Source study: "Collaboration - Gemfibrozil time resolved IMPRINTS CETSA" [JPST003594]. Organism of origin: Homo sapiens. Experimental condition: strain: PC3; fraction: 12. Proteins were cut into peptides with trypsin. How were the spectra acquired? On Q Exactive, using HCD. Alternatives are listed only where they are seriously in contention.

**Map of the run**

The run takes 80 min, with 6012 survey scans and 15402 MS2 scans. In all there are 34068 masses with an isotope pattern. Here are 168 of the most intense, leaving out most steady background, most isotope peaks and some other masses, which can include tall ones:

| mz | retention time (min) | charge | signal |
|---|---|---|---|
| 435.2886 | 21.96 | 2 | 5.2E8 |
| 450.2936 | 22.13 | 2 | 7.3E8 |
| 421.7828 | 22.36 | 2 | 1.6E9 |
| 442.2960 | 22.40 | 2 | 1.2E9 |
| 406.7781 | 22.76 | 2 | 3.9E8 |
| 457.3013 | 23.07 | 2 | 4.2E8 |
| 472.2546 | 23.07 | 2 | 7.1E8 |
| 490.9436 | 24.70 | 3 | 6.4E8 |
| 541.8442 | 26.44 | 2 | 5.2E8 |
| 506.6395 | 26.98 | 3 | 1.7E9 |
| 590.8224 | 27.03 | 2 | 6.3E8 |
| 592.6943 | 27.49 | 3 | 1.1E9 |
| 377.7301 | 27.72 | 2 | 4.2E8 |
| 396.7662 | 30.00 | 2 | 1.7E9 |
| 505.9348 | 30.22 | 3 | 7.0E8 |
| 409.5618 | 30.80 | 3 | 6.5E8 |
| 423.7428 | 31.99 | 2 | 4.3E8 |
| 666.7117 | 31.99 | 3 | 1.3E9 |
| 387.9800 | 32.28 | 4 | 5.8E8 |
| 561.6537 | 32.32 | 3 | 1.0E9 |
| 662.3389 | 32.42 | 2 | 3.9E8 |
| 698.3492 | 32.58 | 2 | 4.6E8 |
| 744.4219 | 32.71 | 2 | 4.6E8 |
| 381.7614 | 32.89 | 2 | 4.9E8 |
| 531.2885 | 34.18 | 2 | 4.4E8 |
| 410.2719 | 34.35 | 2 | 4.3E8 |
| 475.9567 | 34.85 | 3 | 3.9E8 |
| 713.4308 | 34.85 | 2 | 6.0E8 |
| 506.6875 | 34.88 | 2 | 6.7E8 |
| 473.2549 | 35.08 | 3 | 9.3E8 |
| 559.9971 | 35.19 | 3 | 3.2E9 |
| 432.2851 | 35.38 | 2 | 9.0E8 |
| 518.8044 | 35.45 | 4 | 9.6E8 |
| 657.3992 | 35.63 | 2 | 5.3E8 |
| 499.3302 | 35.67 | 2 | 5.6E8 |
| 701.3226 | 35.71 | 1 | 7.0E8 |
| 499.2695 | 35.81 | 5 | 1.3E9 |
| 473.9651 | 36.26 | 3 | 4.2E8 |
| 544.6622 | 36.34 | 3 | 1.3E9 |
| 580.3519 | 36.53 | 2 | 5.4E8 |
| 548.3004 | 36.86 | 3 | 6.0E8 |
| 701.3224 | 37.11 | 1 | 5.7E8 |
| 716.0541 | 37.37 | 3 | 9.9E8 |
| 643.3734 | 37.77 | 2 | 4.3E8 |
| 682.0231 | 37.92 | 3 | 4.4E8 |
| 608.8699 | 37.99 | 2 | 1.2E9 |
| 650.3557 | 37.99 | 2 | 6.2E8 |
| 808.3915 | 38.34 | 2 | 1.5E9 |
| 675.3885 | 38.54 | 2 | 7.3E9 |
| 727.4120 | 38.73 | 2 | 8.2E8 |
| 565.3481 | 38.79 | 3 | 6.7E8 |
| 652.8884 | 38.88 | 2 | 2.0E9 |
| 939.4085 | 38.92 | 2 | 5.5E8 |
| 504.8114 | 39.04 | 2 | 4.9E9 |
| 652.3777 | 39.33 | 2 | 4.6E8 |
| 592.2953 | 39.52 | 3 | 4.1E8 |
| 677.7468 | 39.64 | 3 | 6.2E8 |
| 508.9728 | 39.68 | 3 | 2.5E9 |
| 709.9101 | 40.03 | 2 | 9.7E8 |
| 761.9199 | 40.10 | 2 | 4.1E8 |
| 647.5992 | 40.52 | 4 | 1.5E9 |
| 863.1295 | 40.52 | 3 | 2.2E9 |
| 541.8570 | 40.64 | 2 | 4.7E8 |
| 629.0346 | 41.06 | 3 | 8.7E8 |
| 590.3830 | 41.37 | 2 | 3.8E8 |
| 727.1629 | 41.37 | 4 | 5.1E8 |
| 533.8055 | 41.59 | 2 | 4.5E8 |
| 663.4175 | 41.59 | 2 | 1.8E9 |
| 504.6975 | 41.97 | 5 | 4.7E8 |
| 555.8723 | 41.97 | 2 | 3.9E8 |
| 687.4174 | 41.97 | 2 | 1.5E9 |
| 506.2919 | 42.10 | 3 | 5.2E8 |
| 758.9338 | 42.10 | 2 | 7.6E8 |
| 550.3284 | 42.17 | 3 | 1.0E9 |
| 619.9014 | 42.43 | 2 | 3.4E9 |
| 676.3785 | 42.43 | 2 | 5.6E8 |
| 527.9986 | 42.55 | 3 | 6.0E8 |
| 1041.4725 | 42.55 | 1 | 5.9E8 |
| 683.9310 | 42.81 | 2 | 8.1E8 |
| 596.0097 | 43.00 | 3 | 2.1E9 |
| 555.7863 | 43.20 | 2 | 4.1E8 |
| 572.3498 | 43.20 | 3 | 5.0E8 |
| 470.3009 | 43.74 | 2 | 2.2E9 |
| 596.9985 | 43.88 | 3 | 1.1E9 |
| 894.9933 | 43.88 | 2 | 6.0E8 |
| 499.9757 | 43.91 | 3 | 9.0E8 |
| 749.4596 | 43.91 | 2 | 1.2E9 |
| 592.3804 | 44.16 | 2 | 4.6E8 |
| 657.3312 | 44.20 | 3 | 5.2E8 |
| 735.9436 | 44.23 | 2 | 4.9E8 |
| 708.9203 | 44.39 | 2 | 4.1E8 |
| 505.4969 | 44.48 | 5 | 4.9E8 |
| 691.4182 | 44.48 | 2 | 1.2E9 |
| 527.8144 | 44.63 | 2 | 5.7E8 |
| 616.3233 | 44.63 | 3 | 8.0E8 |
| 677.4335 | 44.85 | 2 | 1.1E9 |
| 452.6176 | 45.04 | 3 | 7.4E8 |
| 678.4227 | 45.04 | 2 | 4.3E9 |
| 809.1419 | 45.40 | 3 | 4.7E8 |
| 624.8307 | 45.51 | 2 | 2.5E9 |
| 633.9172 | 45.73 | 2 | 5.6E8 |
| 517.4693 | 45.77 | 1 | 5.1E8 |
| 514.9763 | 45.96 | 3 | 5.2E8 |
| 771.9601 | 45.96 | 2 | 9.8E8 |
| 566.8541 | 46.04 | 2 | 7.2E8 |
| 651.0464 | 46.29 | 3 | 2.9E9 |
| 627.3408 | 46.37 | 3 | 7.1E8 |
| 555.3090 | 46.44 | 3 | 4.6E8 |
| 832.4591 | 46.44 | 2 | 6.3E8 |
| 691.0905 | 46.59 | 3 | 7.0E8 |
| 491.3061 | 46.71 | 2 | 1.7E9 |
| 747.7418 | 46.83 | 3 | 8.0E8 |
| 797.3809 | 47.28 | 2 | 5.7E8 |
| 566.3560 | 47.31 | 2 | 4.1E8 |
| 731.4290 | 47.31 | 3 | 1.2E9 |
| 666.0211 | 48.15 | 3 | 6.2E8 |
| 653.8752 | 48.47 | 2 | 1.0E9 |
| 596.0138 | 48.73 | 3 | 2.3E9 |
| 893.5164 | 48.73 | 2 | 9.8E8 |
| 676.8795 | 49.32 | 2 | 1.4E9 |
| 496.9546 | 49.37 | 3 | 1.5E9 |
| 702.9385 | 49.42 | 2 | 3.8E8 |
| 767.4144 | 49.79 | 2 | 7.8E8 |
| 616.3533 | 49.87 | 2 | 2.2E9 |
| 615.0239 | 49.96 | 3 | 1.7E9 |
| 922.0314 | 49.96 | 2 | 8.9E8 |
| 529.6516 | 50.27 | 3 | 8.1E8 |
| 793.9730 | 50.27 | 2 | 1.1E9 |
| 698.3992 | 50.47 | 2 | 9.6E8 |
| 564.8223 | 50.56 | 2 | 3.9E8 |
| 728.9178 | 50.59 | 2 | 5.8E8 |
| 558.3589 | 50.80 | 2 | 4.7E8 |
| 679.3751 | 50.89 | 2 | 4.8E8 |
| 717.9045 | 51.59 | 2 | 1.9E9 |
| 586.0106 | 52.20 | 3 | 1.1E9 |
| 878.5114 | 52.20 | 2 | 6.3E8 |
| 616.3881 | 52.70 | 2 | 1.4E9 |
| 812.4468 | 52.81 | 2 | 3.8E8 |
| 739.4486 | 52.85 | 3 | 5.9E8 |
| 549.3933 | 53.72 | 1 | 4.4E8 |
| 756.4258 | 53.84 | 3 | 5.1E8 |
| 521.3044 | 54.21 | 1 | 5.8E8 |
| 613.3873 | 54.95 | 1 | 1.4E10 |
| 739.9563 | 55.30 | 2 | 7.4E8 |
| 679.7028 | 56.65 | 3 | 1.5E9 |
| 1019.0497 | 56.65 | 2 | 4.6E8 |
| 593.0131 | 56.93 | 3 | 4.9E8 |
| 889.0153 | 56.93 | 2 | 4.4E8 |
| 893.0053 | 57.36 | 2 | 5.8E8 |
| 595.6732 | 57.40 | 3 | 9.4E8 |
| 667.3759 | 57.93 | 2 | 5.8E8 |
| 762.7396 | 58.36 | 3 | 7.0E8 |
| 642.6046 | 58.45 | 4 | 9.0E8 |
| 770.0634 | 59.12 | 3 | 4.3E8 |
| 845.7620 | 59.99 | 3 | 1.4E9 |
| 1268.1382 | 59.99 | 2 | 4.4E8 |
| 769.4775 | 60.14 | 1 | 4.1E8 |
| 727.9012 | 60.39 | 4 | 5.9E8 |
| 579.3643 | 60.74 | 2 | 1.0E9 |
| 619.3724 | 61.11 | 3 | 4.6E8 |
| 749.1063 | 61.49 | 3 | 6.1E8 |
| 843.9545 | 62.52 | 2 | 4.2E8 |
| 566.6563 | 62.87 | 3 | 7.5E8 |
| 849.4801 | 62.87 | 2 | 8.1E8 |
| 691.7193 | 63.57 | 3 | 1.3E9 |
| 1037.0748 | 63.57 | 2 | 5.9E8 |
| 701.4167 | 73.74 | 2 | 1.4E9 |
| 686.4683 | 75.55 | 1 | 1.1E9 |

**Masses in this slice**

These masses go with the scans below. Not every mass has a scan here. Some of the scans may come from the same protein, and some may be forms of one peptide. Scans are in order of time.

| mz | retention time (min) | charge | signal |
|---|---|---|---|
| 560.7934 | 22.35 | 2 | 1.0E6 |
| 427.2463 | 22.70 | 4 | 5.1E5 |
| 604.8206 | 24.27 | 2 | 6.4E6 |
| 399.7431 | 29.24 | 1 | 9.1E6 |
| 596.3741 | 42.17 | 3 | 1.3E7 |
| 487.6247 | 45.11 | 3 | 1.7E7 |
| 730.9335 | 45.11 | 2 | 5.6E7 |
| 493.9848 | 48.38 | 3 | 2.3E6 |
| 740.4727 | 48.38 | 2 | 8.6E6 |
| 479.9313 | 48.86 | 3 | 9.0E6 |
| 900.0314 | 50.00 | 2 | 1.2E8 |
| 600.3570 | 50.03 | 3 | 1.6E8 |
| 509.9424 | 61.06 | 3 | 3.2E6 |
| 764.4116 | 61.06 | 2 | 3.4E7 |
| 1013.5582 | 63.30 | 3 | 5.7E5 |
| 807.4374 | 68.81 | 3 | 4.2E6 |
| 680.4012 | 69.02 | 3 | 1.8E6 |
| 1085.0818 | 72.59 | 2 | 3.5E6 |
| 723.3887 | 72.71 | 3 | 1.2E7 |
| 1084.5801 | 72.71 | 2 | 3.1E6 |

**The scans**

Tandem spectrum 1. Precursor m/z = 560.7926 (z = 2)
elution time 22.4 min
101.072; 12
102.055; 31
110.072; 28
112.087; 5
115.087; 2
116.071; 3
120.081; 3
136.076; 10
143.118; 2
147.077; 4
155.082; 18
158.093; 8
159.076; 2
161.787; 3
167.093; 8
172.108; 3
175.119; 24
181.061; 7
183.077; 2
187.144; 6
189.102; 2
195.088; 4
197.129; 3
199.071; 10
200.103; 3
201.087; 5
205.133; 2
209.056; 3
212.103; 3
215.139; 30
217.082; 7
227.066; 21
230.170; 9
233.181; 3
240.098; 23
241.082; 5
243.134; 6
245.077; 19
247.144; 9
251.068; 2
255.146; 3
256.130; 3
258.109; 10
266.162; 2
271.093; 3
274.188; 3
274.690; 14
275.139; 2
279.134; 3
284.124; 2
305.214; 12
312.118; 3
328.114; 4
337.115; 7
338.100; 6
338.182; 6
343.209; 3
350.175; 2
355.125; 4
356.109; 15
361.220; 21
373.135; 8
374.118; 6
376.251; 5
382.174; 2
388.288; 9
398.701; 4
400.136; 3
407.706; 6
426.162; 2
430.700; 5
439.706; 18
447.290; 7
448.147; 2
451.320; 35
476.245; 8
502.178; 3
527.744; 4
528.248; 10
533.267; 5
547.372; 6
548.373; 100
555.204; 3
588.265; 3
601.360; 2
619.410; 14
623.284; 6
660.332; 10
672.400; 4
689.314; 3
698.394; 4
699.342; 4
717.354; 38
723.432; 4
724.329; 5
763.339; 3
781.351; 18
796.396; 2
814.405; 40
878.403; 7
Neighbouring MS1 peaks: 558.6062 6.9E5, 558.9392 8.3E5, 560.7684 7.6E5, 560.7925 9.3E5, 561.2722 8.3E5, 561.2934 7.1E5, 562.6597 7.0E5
Ions assigned: 451.320 y1 | 548.373 y2 | 619.410 y3 | 245.077 b2 | 374.118 b3 | 502.178 b4 | 227.066 b2-H2O | 356.109 b3-H2O | 555.204 b5-H2O | 102.055 a1 | 217.082 a2 | 355.125 int DEQ-H2O | 373.135 int DEQ | 101.072 Imm-Q | 305.214 whole tag
Best hit: EDEQAPK[+304.2071]
Confidence in the match: confident

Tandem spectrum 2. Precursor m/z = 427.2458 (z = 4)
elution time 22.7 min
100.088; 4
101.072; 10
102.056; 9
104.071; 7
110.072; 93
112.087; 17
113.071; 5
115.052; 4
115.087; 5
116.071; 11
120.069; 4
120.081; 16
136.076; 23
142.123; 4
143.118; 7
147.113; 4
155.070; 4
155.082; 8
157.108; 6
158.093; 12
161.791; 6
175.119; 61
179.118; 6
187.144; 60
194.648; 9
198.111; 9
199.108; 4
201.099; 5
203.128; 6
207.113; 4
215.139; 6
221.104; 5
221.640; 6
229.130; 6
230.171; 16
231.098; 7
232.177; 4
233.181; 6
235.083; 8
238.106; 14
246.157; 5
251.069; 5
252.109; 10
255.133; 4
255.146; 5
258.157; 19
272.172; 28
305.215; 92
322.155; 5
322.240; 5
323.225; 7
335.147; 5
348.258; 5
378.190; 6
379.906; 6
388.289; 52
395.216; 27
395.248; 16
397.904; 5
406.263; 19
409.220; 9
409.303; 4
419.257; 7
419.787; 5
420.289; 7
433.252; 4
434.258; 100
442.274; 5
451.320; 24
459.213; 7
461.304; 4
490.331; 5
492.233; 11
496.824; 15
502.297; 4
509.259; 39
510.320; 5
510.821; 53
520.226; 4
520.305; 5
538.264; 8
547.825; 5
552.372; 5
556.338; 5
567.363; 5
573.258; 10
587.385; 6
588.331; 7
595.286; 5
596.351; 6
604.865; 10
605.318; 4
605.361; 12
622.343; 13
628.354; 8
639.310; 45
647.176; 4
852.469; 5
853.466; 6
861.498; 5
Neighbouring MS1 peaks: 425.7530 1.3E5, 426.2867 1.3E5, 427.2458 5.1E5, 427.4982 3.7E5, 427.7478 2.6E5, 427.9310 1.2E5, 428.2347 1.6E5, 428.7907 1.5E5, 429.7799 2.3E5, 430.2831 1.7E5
Ions assigned: 175.119 y1 | 322.155 y2 | 459.213 y3 | 573.258 y4 | 434.258 b1 | 588.331 b3 | 510.821 b4 2+ | 567.363 b5 2+ | 157.108 y1-H2O | 158.093 y1-NH3 | 258.157 y2-CH4SO | 395.216 y3-CH4SO | 509.259 y4-CH4SO | 622.343 y5-CH4SO | 628.354 y8-NH3 2+ | 406.263 a1 | 587.385 int PGK[+304.2071] | 102.056 Imm-E | 110.072 Imm-H | 112.087 Imm-R-NH3 | 305.215 whole tag
Best hit: [+304.2071]-EPGK[+304.2071]INHM[+15.9949]R
Confidence in the match: confident

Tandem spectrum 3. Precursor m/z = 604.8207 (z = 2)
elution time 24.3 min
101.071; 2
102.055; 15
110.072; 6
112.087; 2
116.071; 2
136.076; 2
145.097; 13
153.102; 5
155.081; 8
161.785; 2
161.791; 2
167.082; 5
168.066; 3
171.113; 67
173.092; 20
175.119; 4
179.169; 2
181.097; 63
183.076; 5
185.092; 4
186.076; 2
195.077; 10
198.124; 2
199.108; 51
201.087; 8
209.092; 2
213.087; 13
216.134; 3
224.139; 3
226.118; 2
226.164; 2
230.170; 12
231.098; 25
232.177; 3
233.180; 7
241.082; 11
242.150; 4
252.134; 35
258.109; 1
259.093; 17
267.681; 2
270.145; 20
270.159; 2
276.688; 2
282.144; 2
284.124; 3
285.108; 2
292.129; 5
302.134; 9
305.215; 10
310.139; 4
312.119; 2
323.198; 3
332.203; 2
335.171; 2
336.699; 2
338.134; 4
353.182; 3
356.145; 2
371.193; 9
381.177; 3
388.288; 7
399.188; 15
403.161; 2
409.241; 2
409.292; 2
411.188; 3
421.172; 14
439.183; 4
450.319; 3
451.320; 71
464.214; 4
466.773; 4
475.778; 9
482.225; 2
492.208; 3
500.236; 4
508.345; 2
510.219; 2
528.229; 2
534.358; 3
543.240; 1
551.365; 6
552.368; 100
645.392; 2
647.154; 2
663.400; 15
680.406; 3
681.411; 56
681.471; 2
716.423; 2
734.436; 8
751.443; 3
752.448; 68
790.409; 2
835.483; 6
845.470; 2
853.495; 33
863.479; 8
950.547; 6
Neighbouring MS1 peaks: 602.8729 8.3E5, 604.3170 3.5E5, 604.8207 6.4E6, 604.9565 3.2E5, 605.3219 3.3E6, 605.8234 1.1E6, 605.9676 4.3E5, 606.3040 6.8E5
Ions assigned: 451.320 y1 | 552.368 y2 | 681.411 y3 | 752.448 y4 | 853.495 y5 | 950.547 y6 | 475.778 y6 2+ | 259.093 b2 | 356.145 b3 | 528.229 b5 | 534.358 y2-H2O | 663.400 y3-H2O | 734.436 y4-H2O | 835.483 y5-H2O | 466.773 y6-H2O 2+ | 241.082 b2-H2O | 338.134 b3-H2O | 439.183 b4-H2O | 510.219 b5-H2O | 102.055 a1 | 231.098 a2 | 500.236 a5 | 145.097 int TA-CO | 155.081 int TA-H2O | 171.113 int PT-CO | 173.092 int TA | 181.097 int PT-H2O | 183.076 int AE-H2O | 199.108 int PT | 201.087 int AE | 252.134 int PTA-H2O | 270.145 int PTA | 284.124 int TAE-H2O | 302.134 int TAE | 399.188 int EPTA | 305.215 whole tag
Best hit: EEPTAETK[+304.2071]
Confidence in the match: confident

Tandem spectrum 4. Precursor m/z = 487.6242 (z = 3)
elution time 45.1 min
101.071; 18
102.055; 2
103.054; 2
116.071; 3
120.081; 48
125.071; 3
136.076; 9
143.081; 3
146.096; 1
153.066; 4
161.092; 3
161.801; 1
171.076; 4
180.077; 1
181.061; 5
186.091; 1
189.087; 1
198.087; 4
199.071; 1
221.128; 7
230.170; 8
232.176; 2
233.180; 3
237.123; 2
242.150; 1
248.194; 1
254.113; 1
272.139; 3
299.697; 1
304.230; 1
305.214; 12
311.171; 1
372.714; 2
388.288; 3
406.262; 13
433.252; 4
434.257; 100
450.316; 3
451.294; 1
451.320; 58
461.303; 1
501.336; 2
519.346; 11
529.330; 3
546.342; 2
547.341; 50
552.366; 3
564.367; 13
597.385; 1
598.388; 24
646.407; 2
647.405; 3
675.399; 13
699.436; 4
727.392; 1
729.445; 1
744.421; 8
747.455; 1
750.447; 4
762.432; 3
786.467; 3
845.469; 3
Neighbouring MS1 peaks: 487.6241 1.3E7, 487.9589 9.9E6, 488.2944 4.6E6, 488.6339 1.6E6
Ions assigned: 451.320 y1 | 598.388 y2 | 299.697 y2 2+ | 699.436 y3 | 786.467 y4 | 434.257 b1 | 547.341 b2 | 675.399 b3 | 762.432 b4 | 529.330 b2-H2O | 744.421 b4-H2O | 845.469 b5-H2O | 406.262 a1 | 519.346 a2 | 647.405 a3 | 161.092 int ST-CO | 171.076 int ST-H2O | 189.087 int ST | 242.150 int LQ | 101.071 Imm-Q | 102.055 Imm-E | 120.081 Imm-F | 305.214 whole tag
Best hit: [+304.2071]-ELQSTFK[+304.2071]
Confidence in the match: confident

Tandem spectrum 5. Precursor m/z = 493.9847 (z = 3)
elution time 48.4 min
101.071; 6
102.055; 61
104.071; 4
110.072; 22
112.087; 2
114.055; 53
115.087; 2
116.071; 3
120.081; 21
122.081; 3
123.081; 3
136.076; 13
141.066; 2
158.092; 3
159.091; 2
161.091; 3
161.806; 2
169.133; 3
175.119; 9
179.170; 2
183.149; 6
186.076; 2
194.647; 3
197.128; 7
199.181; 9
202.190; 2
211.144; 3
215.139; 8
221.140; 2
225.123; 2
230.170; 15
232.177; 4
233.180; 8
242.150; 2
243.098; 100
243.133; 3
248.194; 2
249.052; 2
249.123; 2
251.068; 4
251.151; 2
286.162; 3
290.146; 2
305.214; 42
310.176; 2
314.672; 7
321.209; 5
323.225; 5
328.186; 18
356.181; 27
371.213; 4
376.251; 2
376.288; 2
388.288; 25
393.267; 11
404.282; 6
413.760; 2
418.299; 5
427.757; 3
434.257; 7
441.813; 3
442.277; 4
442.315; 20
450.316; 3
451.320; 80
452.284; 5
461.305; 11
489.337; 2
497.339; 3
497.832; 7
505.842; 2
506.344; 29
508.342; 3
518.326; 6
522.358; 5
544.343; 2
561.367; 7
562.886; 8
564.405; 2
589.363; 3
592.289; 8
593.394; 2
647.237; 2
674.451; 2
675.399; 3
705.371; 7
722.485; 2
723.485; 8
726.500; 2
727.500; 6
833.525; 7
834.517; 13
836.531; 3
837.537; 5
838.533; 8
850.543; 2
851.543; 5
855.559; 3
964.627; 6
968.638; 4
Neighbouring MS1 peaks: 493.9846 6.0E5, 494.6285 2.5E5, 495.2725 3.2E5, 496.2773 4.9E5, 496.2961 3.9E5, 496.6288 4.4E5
Ions assigned: 451.320 y1 | 442.315 y2 2+ | 506.344 y3 2+ | 562.886 y4 2+ | 114.055 b1 | 243.098 b2 | 356.181 b3 | 497.832 y3-NH3 2+ | 328.186 a3 | 674.451 int IQK[+304.2071] | 101.071 Imm-Q | 102.055 Imm-E | 305.214 whole tag
Best hit: [+42.0106]-AELIQK[+304.2071]K[+304.2071]
Confidence in the match: fairly confident
Other possibilities: [+42.0106]-AEILQK[+304.2071]K[+304.2071] (doubtful)

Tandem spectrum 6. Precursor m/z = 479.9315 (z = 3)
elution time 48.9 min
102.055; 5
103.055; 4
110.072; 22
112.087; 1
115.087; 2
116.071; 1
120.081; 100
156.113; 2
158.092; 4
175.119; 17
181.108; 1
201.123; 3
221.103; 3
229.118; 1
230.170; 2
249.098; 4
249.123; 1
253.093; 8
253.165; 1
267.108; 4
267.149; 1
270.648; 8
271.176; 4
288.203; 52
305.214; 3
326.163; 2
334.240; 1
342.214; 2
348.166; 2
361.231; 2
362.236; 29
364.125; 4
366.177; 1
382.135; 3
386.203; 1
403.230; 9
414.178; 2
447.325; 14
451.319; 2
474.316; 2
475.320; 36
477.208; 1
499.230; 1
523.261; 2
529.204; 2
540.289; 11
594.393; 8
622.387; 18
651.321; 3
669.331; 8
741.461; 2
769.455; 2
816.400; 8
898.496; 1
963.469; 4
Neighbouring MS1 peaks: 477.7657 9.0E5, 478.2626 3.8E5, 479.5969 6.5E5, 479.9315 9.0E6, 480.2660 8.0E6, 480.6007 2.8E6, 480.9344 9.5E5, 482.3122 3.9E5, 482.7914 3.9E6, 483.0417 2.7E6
Ions assigned: 175.119 y1 | 288.203 y2 | 403.230 y3 | 540.289 y4 | 270.648 y4 2+ | 669.331 y5 | 816.400 y6 | 963.469 y7 | 362.236 b1 | 475.320 b2 | 622.387 b3 | 769.455 b4 | 898.496 b5 | 158.092 y1-NH3 | 271.176 y2-NH3 | 386.203 y3-NH3 | 523.261 y4-NH3 | 651.321 y5-H2O | 326.163 y5-H2O 2+ | 334.240 a1 | 447.325 a2 | 594.393 a3 | 741.461 a4 | 201.123 int DL-CO | 229.118 int DL | 249.098 int EH-H2O | 253.093 int HD | 267.108 int EH | 364.125 int EHD-H2O | 366.177 int HDL | 382.135 int EHD | 414.178 int FEH | 529.204 int FEHD | 102.055 Imm-E | 110.072 Imm-H | 112.087 Imm-R-NH3 | 120.081 Imm-F | 305.214 whole tag
Best hit: [+304.2071]-GLFFEHDLR
Confidence in the match: confident

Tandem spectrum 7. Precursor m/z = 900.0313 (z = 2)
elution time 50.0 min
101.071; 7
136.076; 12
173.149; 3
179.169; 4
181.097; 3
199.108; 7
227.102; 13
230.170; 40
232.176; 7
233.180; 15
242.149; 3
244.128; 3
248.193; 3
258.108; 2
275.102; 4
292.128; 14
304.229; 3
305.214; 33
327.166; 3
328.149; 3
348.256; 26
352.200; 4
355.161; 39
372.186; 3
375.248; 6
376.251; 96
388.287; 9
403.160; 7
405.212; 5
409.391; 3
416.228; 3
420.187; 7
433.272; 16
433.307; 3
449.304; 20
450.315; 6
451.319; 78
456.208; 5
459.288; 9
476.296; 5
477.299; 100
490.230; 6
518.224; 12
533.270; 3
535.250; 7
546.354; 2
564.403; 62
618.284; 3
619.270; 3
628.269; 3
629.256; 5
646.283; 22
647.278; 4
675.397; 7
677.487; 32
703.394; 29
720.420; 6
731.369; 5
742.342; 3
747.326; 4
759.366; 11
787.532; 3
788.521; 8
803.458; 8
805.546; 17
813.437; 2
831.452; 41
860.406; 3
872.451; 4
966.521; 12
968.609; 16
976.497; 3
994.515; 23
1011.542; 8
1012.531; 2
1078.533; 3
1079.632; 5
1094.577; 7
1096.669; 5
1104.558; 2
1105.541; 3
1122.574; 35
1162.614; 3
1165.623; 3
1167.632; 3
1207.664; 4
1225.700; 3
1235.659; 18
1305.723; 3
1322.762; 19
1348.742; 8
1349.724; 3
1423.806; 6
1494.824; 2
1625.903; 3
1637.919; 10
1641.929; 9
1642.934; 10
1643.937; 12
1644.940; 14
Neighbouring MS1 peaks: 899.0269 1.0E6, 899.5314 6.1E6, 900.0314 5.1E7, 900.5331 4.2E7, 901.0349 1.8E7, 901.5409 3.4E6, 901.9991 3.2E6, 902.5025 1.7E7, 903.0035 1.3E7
Ions assigned: 451.319 y1 | 564.403 y2 | 677.487 y3 | 805.546 y4 | 968.609 y5 | 1096.669 y6 | 1225.700 y7 | 1322.762 y8 | 1423.806 y9 | 376.251 b1 | 477.299 b2 | 703.394 b4 | 831.452 b5 | 994.515 b6 | 1122.574 b7 | 1235.659 b8 | 1348.742 b9 | 433.307 y1-H2O | 787.532 y4-H2O | 788.521 y4-NH3 | 476.296 y5-NH3 2+ | 1079.632 y6-NH3 | 459.288 b2-H2O | 813.437 b5-H2O | 976.497 b6-H2O | 1104.558 b7-H2O | 1105.541 b7-NH3 | 348.256 a1 | 449.304 a2 | 546.354 a3 | 675.397 a4 | 803.458 a5 | 966.521 a6 | 1094.577 a7 | 1207.664 a8 | 181.097 int TP-H2O | 199.108 int TP | 227.102 int PE | 242.149 int QI | 258.108 int EQ | 292.128 int QY | 328.149 int TPE | 355.161 int PEQ | 405.212 int YQI | 420.187 int QYQ | 456.208 int TPEQ | 518.224 int PEQY | 533.270 int QYQI | 646.283 int PEQYQ | 759.366 int PEQYQI | 101.071 Imm-Q | 136.076 Imm-Y | 305.214 whole tag
Best hit: [+304.2071]-ATPEQYQILK[+304.2071]
Confidence in the match: confident

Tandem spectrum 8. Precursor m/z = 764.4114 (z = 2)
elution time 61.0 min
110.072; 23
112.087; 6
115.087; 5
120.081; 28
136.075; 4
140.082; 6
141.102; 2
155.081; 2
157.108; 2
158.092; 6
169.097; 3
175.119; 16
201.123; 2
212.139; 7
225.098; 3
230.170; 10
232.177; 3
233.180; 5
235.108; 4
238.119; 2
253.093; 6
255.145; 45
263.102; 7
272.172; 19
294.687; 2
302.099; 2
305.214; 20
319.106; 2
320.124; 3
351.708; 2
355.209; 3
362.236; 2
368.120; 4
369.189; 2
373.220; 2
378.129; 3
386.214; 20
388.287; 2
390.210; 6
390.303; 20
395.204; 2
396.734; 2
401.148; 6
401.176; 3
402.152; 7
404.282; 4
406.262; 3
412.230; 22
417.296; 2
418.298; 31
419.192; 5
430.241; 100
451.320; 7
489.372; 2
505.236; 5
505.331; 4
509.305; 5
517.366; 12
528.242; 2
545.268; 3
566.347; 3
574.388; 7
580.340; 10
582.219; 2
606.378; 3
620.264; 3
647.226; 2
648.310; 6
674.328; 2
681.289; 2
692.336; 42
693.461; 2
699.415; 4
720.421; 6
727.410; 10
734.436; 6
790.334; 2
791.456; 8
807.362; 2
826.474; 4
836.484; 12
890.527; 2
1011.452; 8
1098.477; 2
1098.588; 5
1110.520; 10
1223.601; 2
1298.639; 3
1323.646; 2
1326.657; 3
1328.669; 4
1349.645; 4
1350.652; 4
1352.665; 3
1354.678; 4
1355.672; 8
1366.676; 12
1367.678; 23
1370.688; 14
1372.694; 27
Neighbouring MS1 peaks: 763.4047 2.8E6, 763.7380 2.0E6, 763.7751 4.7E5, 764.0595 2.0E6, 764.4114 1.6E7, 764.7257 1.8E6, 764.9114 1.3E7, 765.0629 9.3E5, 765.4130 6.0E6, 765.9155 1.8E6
Ions assigned: 175.119 y1 | 272.172 y2 | 373.220 y3 | 430.241 y4 | 545.268 y5 | 692.336 y6 | 807.362 y7 | 1011.452 y9 | 1110.520 y10 | 418.298 b1 | 517.366 b2 | 574.388 b3 | 836.484 b5 | 1098.588 b7 | 157.108 y1-H2O | 158.092 y1-NH3 | 255.145 y2-NH3 | 355.209 y3-H2O | 412.230 y4-H2O | 528.242 y5-NH3 | 674.328 y6-H2O | 790.334 y7-NH3 | 390.303 a1 | 489.372 a2 | 235.108 int FD-CO | 263.102 int FD | 320.124 int GFD | 378.129 int DFD | 419.192 int VGFD | 112.087 Imm-R-NH3 | 120.081 Imm-F | 305.214 whole tag
Best hit: [+304.2071]-IVGFDFDGTPR
Confidence in the match: confident

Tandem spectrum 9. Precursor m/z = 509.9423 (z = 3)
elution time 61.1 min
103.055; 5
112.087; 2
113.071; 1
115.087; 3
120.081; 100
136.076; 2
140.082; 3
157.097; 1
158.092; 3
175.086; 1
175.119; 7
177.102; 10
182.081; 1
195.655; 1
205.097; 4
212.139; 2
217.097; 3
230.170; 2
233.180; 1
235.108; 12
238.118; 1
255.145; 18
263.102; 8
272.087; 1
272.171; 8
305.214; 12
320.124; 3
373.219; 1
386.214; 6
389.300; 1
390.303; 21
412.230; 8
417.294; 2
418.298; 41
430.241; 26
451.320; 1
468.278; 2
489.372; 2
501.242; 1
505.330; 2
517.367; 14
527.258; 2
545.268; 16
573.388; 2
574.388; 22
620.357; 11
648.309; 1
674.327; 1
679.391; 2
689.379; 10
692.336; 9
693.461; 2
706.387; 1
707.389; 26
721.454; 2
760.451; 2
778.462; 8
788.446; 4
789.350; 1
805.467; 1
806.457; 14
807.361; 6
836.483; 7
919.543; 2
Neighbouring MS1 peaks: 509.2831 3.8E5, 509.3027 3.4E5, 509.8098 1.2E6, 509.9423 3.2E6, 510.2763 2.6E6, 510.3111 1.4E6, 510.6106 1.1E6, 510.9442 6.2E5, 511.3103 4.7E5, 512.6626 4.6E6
The same neutral mass as scan 8, in a different charge state and at about the same time. Recurring here: scan 8's b5, y1, y2, y3, y4, y5, y6 and y7.
Ions assigned: 175.119 y1 | 272.171 y2 | 373.219 y3 | 430.241 y4 | 545.268 y5 | 692.336 y6 | 807.361 y7 | 418.298 b1 | 517.367 b2 | 574.388 b3 | 721.454 b4 | 836.483 b5 | 158.092 y1-NH3 | 255.145 y2-NH3 | 412.230 y4-H2O | 527.258 y5-H2O | 674.327 y6-H2O | 789.350 y7-H2O | 390.303 a1 | 489.372 a2 | 693.461 a4 | 157.097 int VG | 177.102 int GF-CO | 205.097 int GF | 235.108 int FD-CO | 263.102 int FD | 320.124 int GFD | 112.087 Imm-R-NH3 | 120.081 Imm-F | 305.214 whole tag
Best hit: [+304.2071]-IVGFDFDGTPR
Confidence in the match: confident

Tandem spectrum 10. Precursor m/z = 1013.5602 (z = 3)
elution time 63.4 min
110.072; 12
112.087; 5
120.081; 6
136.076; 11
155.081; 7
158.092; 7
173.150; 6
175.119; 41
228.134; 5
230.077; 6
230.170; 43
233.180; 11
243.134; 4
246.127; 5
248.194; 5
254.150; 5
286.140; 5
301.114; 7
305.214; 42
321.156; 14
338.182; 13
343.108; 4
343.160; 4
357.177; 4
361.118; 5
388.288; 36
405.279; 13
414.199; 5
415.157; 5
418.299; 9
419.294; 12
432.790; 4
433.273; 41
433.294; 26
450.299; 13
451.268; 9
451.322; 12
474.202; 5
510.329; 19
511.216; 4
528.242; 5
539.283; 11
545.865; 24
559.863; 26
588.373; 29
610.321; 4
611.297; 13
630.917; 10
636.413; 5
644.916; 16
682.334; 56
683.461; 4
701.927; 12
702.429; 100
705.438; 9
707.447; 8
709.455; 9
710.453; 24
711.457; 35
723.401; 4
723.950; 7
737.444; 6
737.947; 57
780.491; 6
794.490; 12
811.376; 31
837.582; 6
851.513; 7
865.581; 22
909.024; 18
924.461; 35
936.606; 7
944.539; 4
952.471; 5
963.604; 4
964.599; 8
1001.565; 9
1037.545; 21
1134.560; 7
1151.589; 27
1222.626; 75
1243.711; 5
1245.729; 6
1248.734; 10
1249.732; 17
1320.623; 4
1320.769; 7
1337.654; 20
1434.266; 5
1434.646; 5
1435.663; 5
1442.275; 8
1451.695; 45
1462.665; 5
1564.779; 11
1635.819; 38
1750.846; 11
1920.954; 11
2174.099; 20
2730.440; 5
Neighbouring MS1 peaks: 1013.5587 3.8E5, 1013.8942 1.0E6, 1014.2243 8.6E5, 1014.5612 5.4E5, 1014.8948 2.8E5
Ions assigned: 175.119 y1 | 338.182 y2 | 451.268 y3 | 611.297 y4 | 682.334 y5 | 811.376 y6 | 924.461 y7 | 1037.545 y8 | 1151.589 y9 | 1222.626 y10 | 1337.654 y11 | 1451.695 y12 | 1564.779 y13 | 1635.819 y14 | 1750.846 y15 | 1920.954 y17 | 2174.099 y20 | 433.273 b1 | 865.581 b2 | 433.294 b2 2+ | 510.329 b4 2+ | 559.863 b5 2+ | 588.373 b6 2+ | 644.916 b7 2+ | 702.429 b8 2+ | 737.947 b9 2+ | 794.490 b10 2+ | 851.513 b11 2+ | 909.024 b12 2+ | 944.539 b13 2+ | 1001.565 b14 2+ | 158.092 y1-NH3 | 321.156 y2-NH3 | 1134.560 y9-NH3 | 1320.623 y11-NH3 | 952.471 y17-NH3 2+ | 405.279 a1 | 837.582 a2 | 155.081 int PG | 228.134 int IN | 230.077 int ND | 243.134 int LE | 254.150 int PGV | 286.140 int GLD | 301.114 int NDA | 343.108 int EAC[+57.0215]-H2O | 343.160 int IND | 357.177 int GLDA | 361.118 int EAC[+57.0215] | 414.199 int DAIN | 415.157 int NDAN | 474.202 int LEAC[+57.0215] | 539.283 int PGVGLD | 112.087 Imm-R-NH3 | 136.076 Imm-Y | 305.214 whole tag
Best hit: [+304.2071]-QK[+304.2071]PGVGLDAINDANLLEAC[+57.0215]IYR
Confidence in the match: confident

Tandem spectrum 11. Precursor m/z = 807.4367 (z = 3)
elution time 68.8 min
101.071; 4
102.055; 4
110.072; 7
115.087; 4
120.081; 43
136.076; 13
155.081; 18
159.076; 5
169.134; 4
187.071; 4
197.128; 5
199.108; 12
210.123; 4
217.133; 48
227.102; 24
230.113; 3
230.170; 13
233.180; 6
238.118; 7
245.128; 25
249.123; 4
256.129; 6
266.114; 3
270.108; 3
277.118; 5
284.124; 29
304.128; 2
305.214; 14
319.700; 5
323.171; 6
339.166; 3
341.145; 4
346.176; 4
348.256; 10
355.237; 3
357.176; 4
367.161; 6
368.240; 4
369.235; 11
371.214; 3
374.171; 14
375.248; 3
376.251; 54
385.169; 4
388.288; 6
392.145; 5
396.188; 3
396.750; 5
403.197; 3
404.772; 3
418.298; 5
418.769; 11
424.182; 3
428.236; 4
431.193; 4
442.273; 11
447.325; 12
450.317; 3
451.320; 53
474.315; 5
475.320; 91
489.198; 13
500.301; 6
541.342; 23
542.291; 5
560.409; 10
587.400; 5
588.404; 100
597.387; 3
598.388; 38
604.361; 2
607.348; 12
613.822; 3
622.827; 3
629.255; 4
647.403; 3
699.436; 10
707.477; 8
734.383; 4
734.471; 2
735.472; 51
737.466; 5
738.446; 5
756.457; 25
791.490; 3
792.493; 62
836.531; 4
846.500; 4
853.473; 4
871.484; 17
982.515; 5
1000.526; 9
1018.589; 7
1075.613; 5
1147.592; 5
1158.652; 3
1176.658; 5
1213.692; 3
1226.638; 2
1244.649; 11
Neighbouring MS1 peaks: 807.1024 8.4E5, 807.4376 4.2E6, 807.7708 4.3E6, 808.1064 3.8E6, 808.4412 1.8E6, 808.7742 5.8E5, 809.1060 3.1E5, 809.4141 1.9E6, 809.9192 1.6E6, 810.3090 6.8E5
Ions assigned: 451.320 y1 | 598.388 y2 | 699.436 y3 | 756.457 y4 | 871.484 y5 | 1000.526 y6 | 1147.592 y7 | 1244.649 y8 | 622.827 y8 2+ | 376.251 b1 | 475.320 b2 | 588.404 b3 | 735.472 b4 | 792.493 b5 | 1018.589 b7 | 1075.613 b8 | 1176.658 b9 | 738.446 y4-H2O | 853.473 y5-H2O | 982.515 y6-H2O | 1226.638 y8-H2O | 613.822 y8-H2O 2+ | 1158.652 b9-H2O | 348.256 a1 | 447.325 a2 | 560.409 a3 | 707.477 a4 | 155.081 int GP | 159.076 int GT | 187.071 int EG | 199.108 int TP | 217.133 int PF-CO | 227.102 int PE | 238.118 int GTP-H2O | 245.128 int PF | 249.123 int TF | 256.129 int GTP | 266.114 int GPE-H2O | 277.118 int FE | 284.124 int GPE | 341.145 int GPEG | 346.176 int TPF | 374.171 int PFE | 385.169 int PEGT | 392.145 int FED | 403.197 int GTPF | 431.193 int FGPE | 489.198 int PFED | 102.055 Imm-E | 120.081 Imm-F | 305.214 whole tag
Best hit: [+304.2071]-AVIFGPEGTPFEDGTFK[+304.2071]
Confidence in the match: confident

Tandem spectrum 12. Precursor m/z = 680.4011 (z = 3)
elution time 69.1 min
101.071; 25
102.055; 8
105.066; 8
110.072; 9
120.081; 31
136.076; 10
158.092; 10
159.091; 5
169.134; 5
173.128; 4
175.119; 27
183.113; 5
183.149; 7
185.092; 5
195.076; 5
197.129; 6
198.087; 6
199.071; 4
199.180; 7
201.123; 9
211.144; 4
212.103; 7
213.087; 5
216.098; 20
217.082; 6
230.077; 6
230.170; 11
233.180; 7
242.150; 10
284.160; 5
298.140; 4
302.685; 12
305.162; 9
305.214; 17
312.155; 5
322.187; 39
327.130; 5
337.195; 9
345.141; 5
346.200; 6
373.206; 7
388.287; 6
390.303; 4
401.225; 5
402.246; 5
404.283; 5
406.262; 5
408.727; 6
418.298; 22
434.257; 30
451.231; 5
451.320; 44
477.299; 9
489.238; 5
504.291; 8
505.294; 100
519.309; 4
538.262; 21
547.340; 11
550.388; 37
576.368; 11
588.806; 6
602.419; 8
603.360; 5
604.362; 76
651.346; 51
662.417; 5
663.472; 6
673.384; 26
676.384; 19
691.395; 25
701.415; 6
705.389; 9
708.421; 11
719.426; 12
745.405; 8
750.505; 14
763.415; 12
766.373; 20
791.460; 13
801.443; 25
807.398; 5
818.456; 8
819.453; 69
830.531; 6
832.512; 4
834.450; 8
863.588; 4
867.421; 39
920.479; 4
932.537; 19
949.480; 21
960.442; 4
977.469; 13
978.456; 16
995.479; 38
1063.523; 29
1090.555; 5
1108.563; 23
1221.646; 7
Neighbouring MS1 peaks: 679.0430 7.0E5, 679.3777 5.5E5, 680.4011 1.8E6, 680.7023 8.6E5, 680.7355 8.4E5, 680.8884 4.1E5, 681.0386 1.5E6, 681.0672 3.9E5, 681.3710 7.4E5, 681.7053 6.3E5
Ions assigned: 451.320 y1 | 550.388 y2 | 663.472 y3 | 750.505 y4 | 863.588 y5 | 418.298 b1 | 547.340 b2 | 676.384 b3 | 763.415 b4 | 834.450 b5 | 949.480 b6 | 1063.523 b7 | 745.405 b4-H2O | 390.303 a1 | 102.055 Imm-E | 305.214 whole tag
Best hit: [+304.2071]-LEESADNILSIVK[+304.2071]
Confidence in the match: confident

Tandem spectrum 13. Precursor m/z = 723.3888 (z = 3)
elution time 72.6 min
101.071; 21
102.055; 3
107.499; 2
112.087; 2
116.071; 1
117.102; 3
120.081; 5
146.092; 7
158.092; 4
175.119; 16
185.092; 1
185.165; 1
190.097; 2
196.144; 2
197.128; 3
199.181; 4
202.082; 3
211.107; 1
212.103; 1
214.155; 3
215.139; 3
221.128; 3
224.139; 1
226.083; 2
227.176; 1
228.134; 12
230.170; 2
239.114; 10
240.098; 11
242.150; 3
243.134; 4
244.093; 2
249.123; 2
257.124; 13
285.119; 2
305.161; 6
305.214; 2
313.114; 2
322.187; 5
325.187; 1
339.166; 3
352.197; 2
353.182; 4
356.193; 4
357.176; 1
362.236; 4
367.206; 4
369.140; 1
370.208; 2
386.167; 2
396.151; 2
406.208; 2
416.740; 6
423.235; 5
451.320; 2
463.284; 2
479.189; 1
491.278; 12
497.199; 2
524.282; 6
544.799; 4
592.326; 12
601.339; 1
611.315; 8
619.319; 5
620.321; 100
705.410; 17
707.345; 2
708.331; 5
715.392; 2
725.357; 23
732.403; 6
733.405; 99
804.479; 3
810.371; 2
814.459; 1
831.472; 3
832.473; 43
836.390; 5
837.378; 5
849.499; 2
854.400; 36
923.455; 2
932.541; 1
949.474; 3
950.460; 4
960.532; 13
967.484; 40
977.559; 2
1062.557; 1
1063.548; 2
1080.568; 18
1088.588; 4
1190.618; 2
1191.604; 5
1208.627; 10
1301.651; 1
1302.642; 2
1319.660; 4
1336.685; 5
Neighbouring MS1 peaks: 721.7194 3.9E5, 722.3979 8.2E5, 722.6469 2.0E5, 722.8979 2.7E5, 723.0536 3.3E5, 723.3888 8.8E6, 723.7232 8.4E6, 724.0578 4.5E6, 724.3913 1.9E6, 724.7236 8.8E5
Ions assigned: 175.119 y1 | 322.187 y2 | 423.235 y3 | 524.282 y4 | 611.315 y5 | 725.357 y6 | 854.400 y7 | 967.484 y8 | 1080.568 y9 | 1208.627 y10 | 1336.685 y11 | 362.236 b1 | 491.278 b2 | 620.321 b3 | 733.405 b4 | 832.473 b5 | 960.532 b6 | 1088.588 b7 | 158.092 y1-NH3 | 305.161 y2-NH3 | 406.208 y3-NH3 | 707.345 y6-H2O | 708.331 y6-NH3 | 836.390 y7-H2O | 837.378 y7-NH3 | 949.474 y8-H2O | 950.460 y8-NH3 | 1062.557 y9-H2O | 1063.548 y9-NH3 | 1190.618 y10-H2O | 1191.604 y10-NH3 | 1319.660 y11-NH3 | 715.392 b4-H2O | 814.459 b5-H2O | 463.284 a2 | 592.326 a3 | 705.410 a4 | 804.479 a5 | 932.541 a6 | 199.181 int LI-CO | 202.082 int NS | 214.155 int QL-CO | 215.139 int EI-CO | 221.128 int TF-CO | 226.083 int EN-H2O | 227.176 int LI | 228.134 int VQ | 242.150 int QL | 243.134 int EI | 244.093 int EN | 249.123 int TF | 257.124 int QQ | 339.166 int IEN-H2O | 356.193 int VQQ | 357.176 int IEN | 370.208 int QQL | 101.071 Imm-Q | 102.055 Imm-E | 112.087 Imm-R-NH3 | 120.081 Imm-F | 305.214 whole tag
Best hit: [+304.2071]-GEEIVQQLIENSTTFR
Confidence in the match: confident

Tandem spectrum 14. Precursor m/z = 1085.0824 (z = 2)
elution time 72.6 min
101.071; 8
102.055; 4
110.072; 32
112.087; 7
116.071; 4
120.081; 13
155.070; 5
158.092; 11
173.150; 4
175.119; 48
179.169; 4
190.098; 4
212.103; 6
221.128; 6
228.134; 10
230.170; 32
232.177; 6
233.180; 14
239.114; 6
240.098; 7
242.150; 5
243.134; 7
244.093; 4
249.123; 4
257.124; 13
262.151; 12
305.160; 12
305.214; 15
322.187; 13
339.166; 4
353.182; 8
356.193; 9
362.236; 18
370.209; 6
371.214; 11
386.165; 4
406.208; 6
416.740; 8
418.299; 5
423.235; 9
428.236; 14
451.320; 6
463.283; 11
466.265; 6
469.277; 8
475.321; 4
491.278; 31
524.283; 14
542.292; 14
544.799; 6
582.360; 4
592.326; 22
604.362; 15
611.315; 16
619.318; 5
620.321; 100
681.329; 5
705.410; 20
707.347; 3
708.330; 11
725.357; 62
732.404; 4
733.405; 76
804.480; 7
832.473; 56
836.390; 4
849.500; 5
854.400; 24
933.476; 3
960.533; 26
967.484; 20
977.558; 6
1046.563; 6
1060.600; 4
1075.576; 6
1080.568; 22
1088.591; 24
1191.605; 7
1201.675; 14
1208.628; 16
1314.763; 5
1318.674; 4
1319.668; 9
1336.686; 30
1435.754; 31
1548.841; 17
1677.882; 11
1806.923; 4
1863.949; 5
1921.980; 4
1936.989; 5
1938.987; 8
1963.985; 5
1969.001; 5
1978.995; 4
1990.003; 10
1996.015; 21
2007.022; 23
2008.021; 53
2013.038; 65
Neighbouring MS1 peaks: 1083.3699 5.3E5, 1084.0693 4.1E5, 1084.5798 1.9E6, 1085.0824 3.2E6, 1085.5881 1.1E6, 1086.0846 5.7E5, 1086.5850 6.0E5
Ions assigned: 175.119 y1 | 322.187 y2 | 423.235 y3 | 524.283 y4 | 611.315 y5 | 725.357 y6 | 854.400 y7 | 967.484 y8 | 1080.568 y9 | 1208.628 y10 | 1336.686 y11 | 1435.754 y12 | 1548.841 y13 | 1677.882 y14 | 1806.923 y15 | 362.236 b1 | 491.278 b2 | 620.321 b3 | 733.405 b4 | 832.473 b5 | 960.533 b6 | 1088.591 b7 | 1201.675 b8 | 1314.763 b9 | 158.092 y1-NH3 | 305.160 y2-NH3 | 406.208 y3-NH3 | 707.347 y6-H2O | 708.330 y6-NH3 | 836.390 y7-H2O | 1191.605 y10-NH3 | 1318.674 y11-H2O | 1319.668 y11-NH3 | 463.283 a2 | 592.326 a3 | 705.410 a4 | 804.480 a5 | 1060.600 a7 | 1075.576 parent-H2O 2+ | 221.128 int TF-CO | 228.134 int VQ | 242.150 int QL | 243.134 int EI | 244.093 int EN | 249.123 int TF | 257.124 int QQ | 356.193 int VQQ | 370.209 int QQL | 469.277 int IVQQ | 101.071 Imm-Q | 102.055 Imm-E | 112.087 Imm-R-NH3 | 120.081 Imm-F | 305.214 whole tag
Best hit: [+304.2071]-GEEIVQQLIENSTTFR isolated at M+1
Confidence in the match: confident

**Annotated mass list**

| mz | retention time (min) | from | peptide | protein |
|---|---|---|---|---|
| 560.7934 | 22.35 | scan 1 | EDEQAPK[+304.2071] | CASC3 |
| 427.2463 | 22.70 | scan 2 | [+304.2071]-EPGK[+304.2071]INHM[+15.9949]R | TRMT6 |
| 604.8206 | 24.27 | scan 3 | EEPTAETK[+304.2071] | TRMT6 |
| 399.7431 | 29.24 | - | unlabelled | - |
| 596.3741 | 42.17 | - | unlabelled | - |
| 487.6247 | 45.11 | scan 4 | [+304.2071]-ELQSTFK[+304.2071] | EFHD2 |
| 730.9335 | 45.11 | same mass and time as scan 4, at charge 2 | [+304.2071]-ELQSTFK[+304.2071] | EFHD2 |
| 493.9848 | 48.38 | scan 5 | [+42.0106]-AELIQK[+304.2071]K[+304.2071] | PFDN6 (or a close relative) |
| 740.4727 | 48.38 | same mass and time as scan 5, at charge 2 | [+42.0106]-AELIQK[+304.2071]K[+304.2071] | PFDN6 (or a close relative) |
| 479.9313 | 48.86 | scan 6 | [+304.2071]-GLFFEHDLR | CASC3 |
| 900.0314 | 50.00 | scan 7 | [+304.2071]-ATPEQYQILK[+304.2071] | FDPS |
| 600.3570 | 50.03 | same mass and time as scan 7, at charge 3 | [+304.2071]-ATPEQYQILK[+304.2071] | FDPS |
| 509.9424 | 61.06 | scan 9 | [+304.2071]-IVGFDFDGTPR | PSMA7 |
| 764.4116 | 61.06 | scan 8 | [+304.2071]-IVGFDFDGTPR | PSMA7 |
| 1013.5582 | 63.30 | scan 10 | [+304.2071]-QK[+304.2071]PGVGLDAINDANLLEAC[+57.0215]IYR | FDPS |
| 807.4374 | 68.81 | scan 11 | [+304.2071]-AVIFGPEGTPFEDGTFK[+304.2071] | UBE2A (or a close relative) |
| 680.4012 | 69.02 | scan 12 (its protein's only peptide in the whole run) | [+304.2071]-LEESADNILSIVK[+304.2071] | RFXAP (rests on one peptide) |
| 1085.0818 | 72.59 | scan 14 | [+304.2071]-GEEIVQQLIENSTTFR isolated at M+1 | TRMT6 |
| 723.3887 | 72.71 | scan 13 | [+304.2071]-GEEIVQQLIENSTTFR | TRMT6 |
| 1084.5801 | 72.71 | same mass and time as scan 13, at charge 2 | [+304.2071]-GEEIVQQLIENSTTFR | TRMT6 |

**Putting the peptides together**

- Scans 1 and 6: 2 peptides of Protein CASC3 (CASC3, O15234). These scans cover residues 186-194 and 225-231 of its 703 residues.
- Scans 2, 3, 13 and 14: 3 peptides of tRNA (adenine(58)-N(1))-methyltransferase non-catalytic subunit TRM6 (TRMT6, Q9UJA5). These scans cover residues 81-88, 121-136 and 176-184 of its 497 residues.
- Scans 7 and 10: 2 peptides of Farnesyl pyrophosphate synthase (FDPS, P14324). These scans cover residues 186-207 and 344-353 of its 419 residues.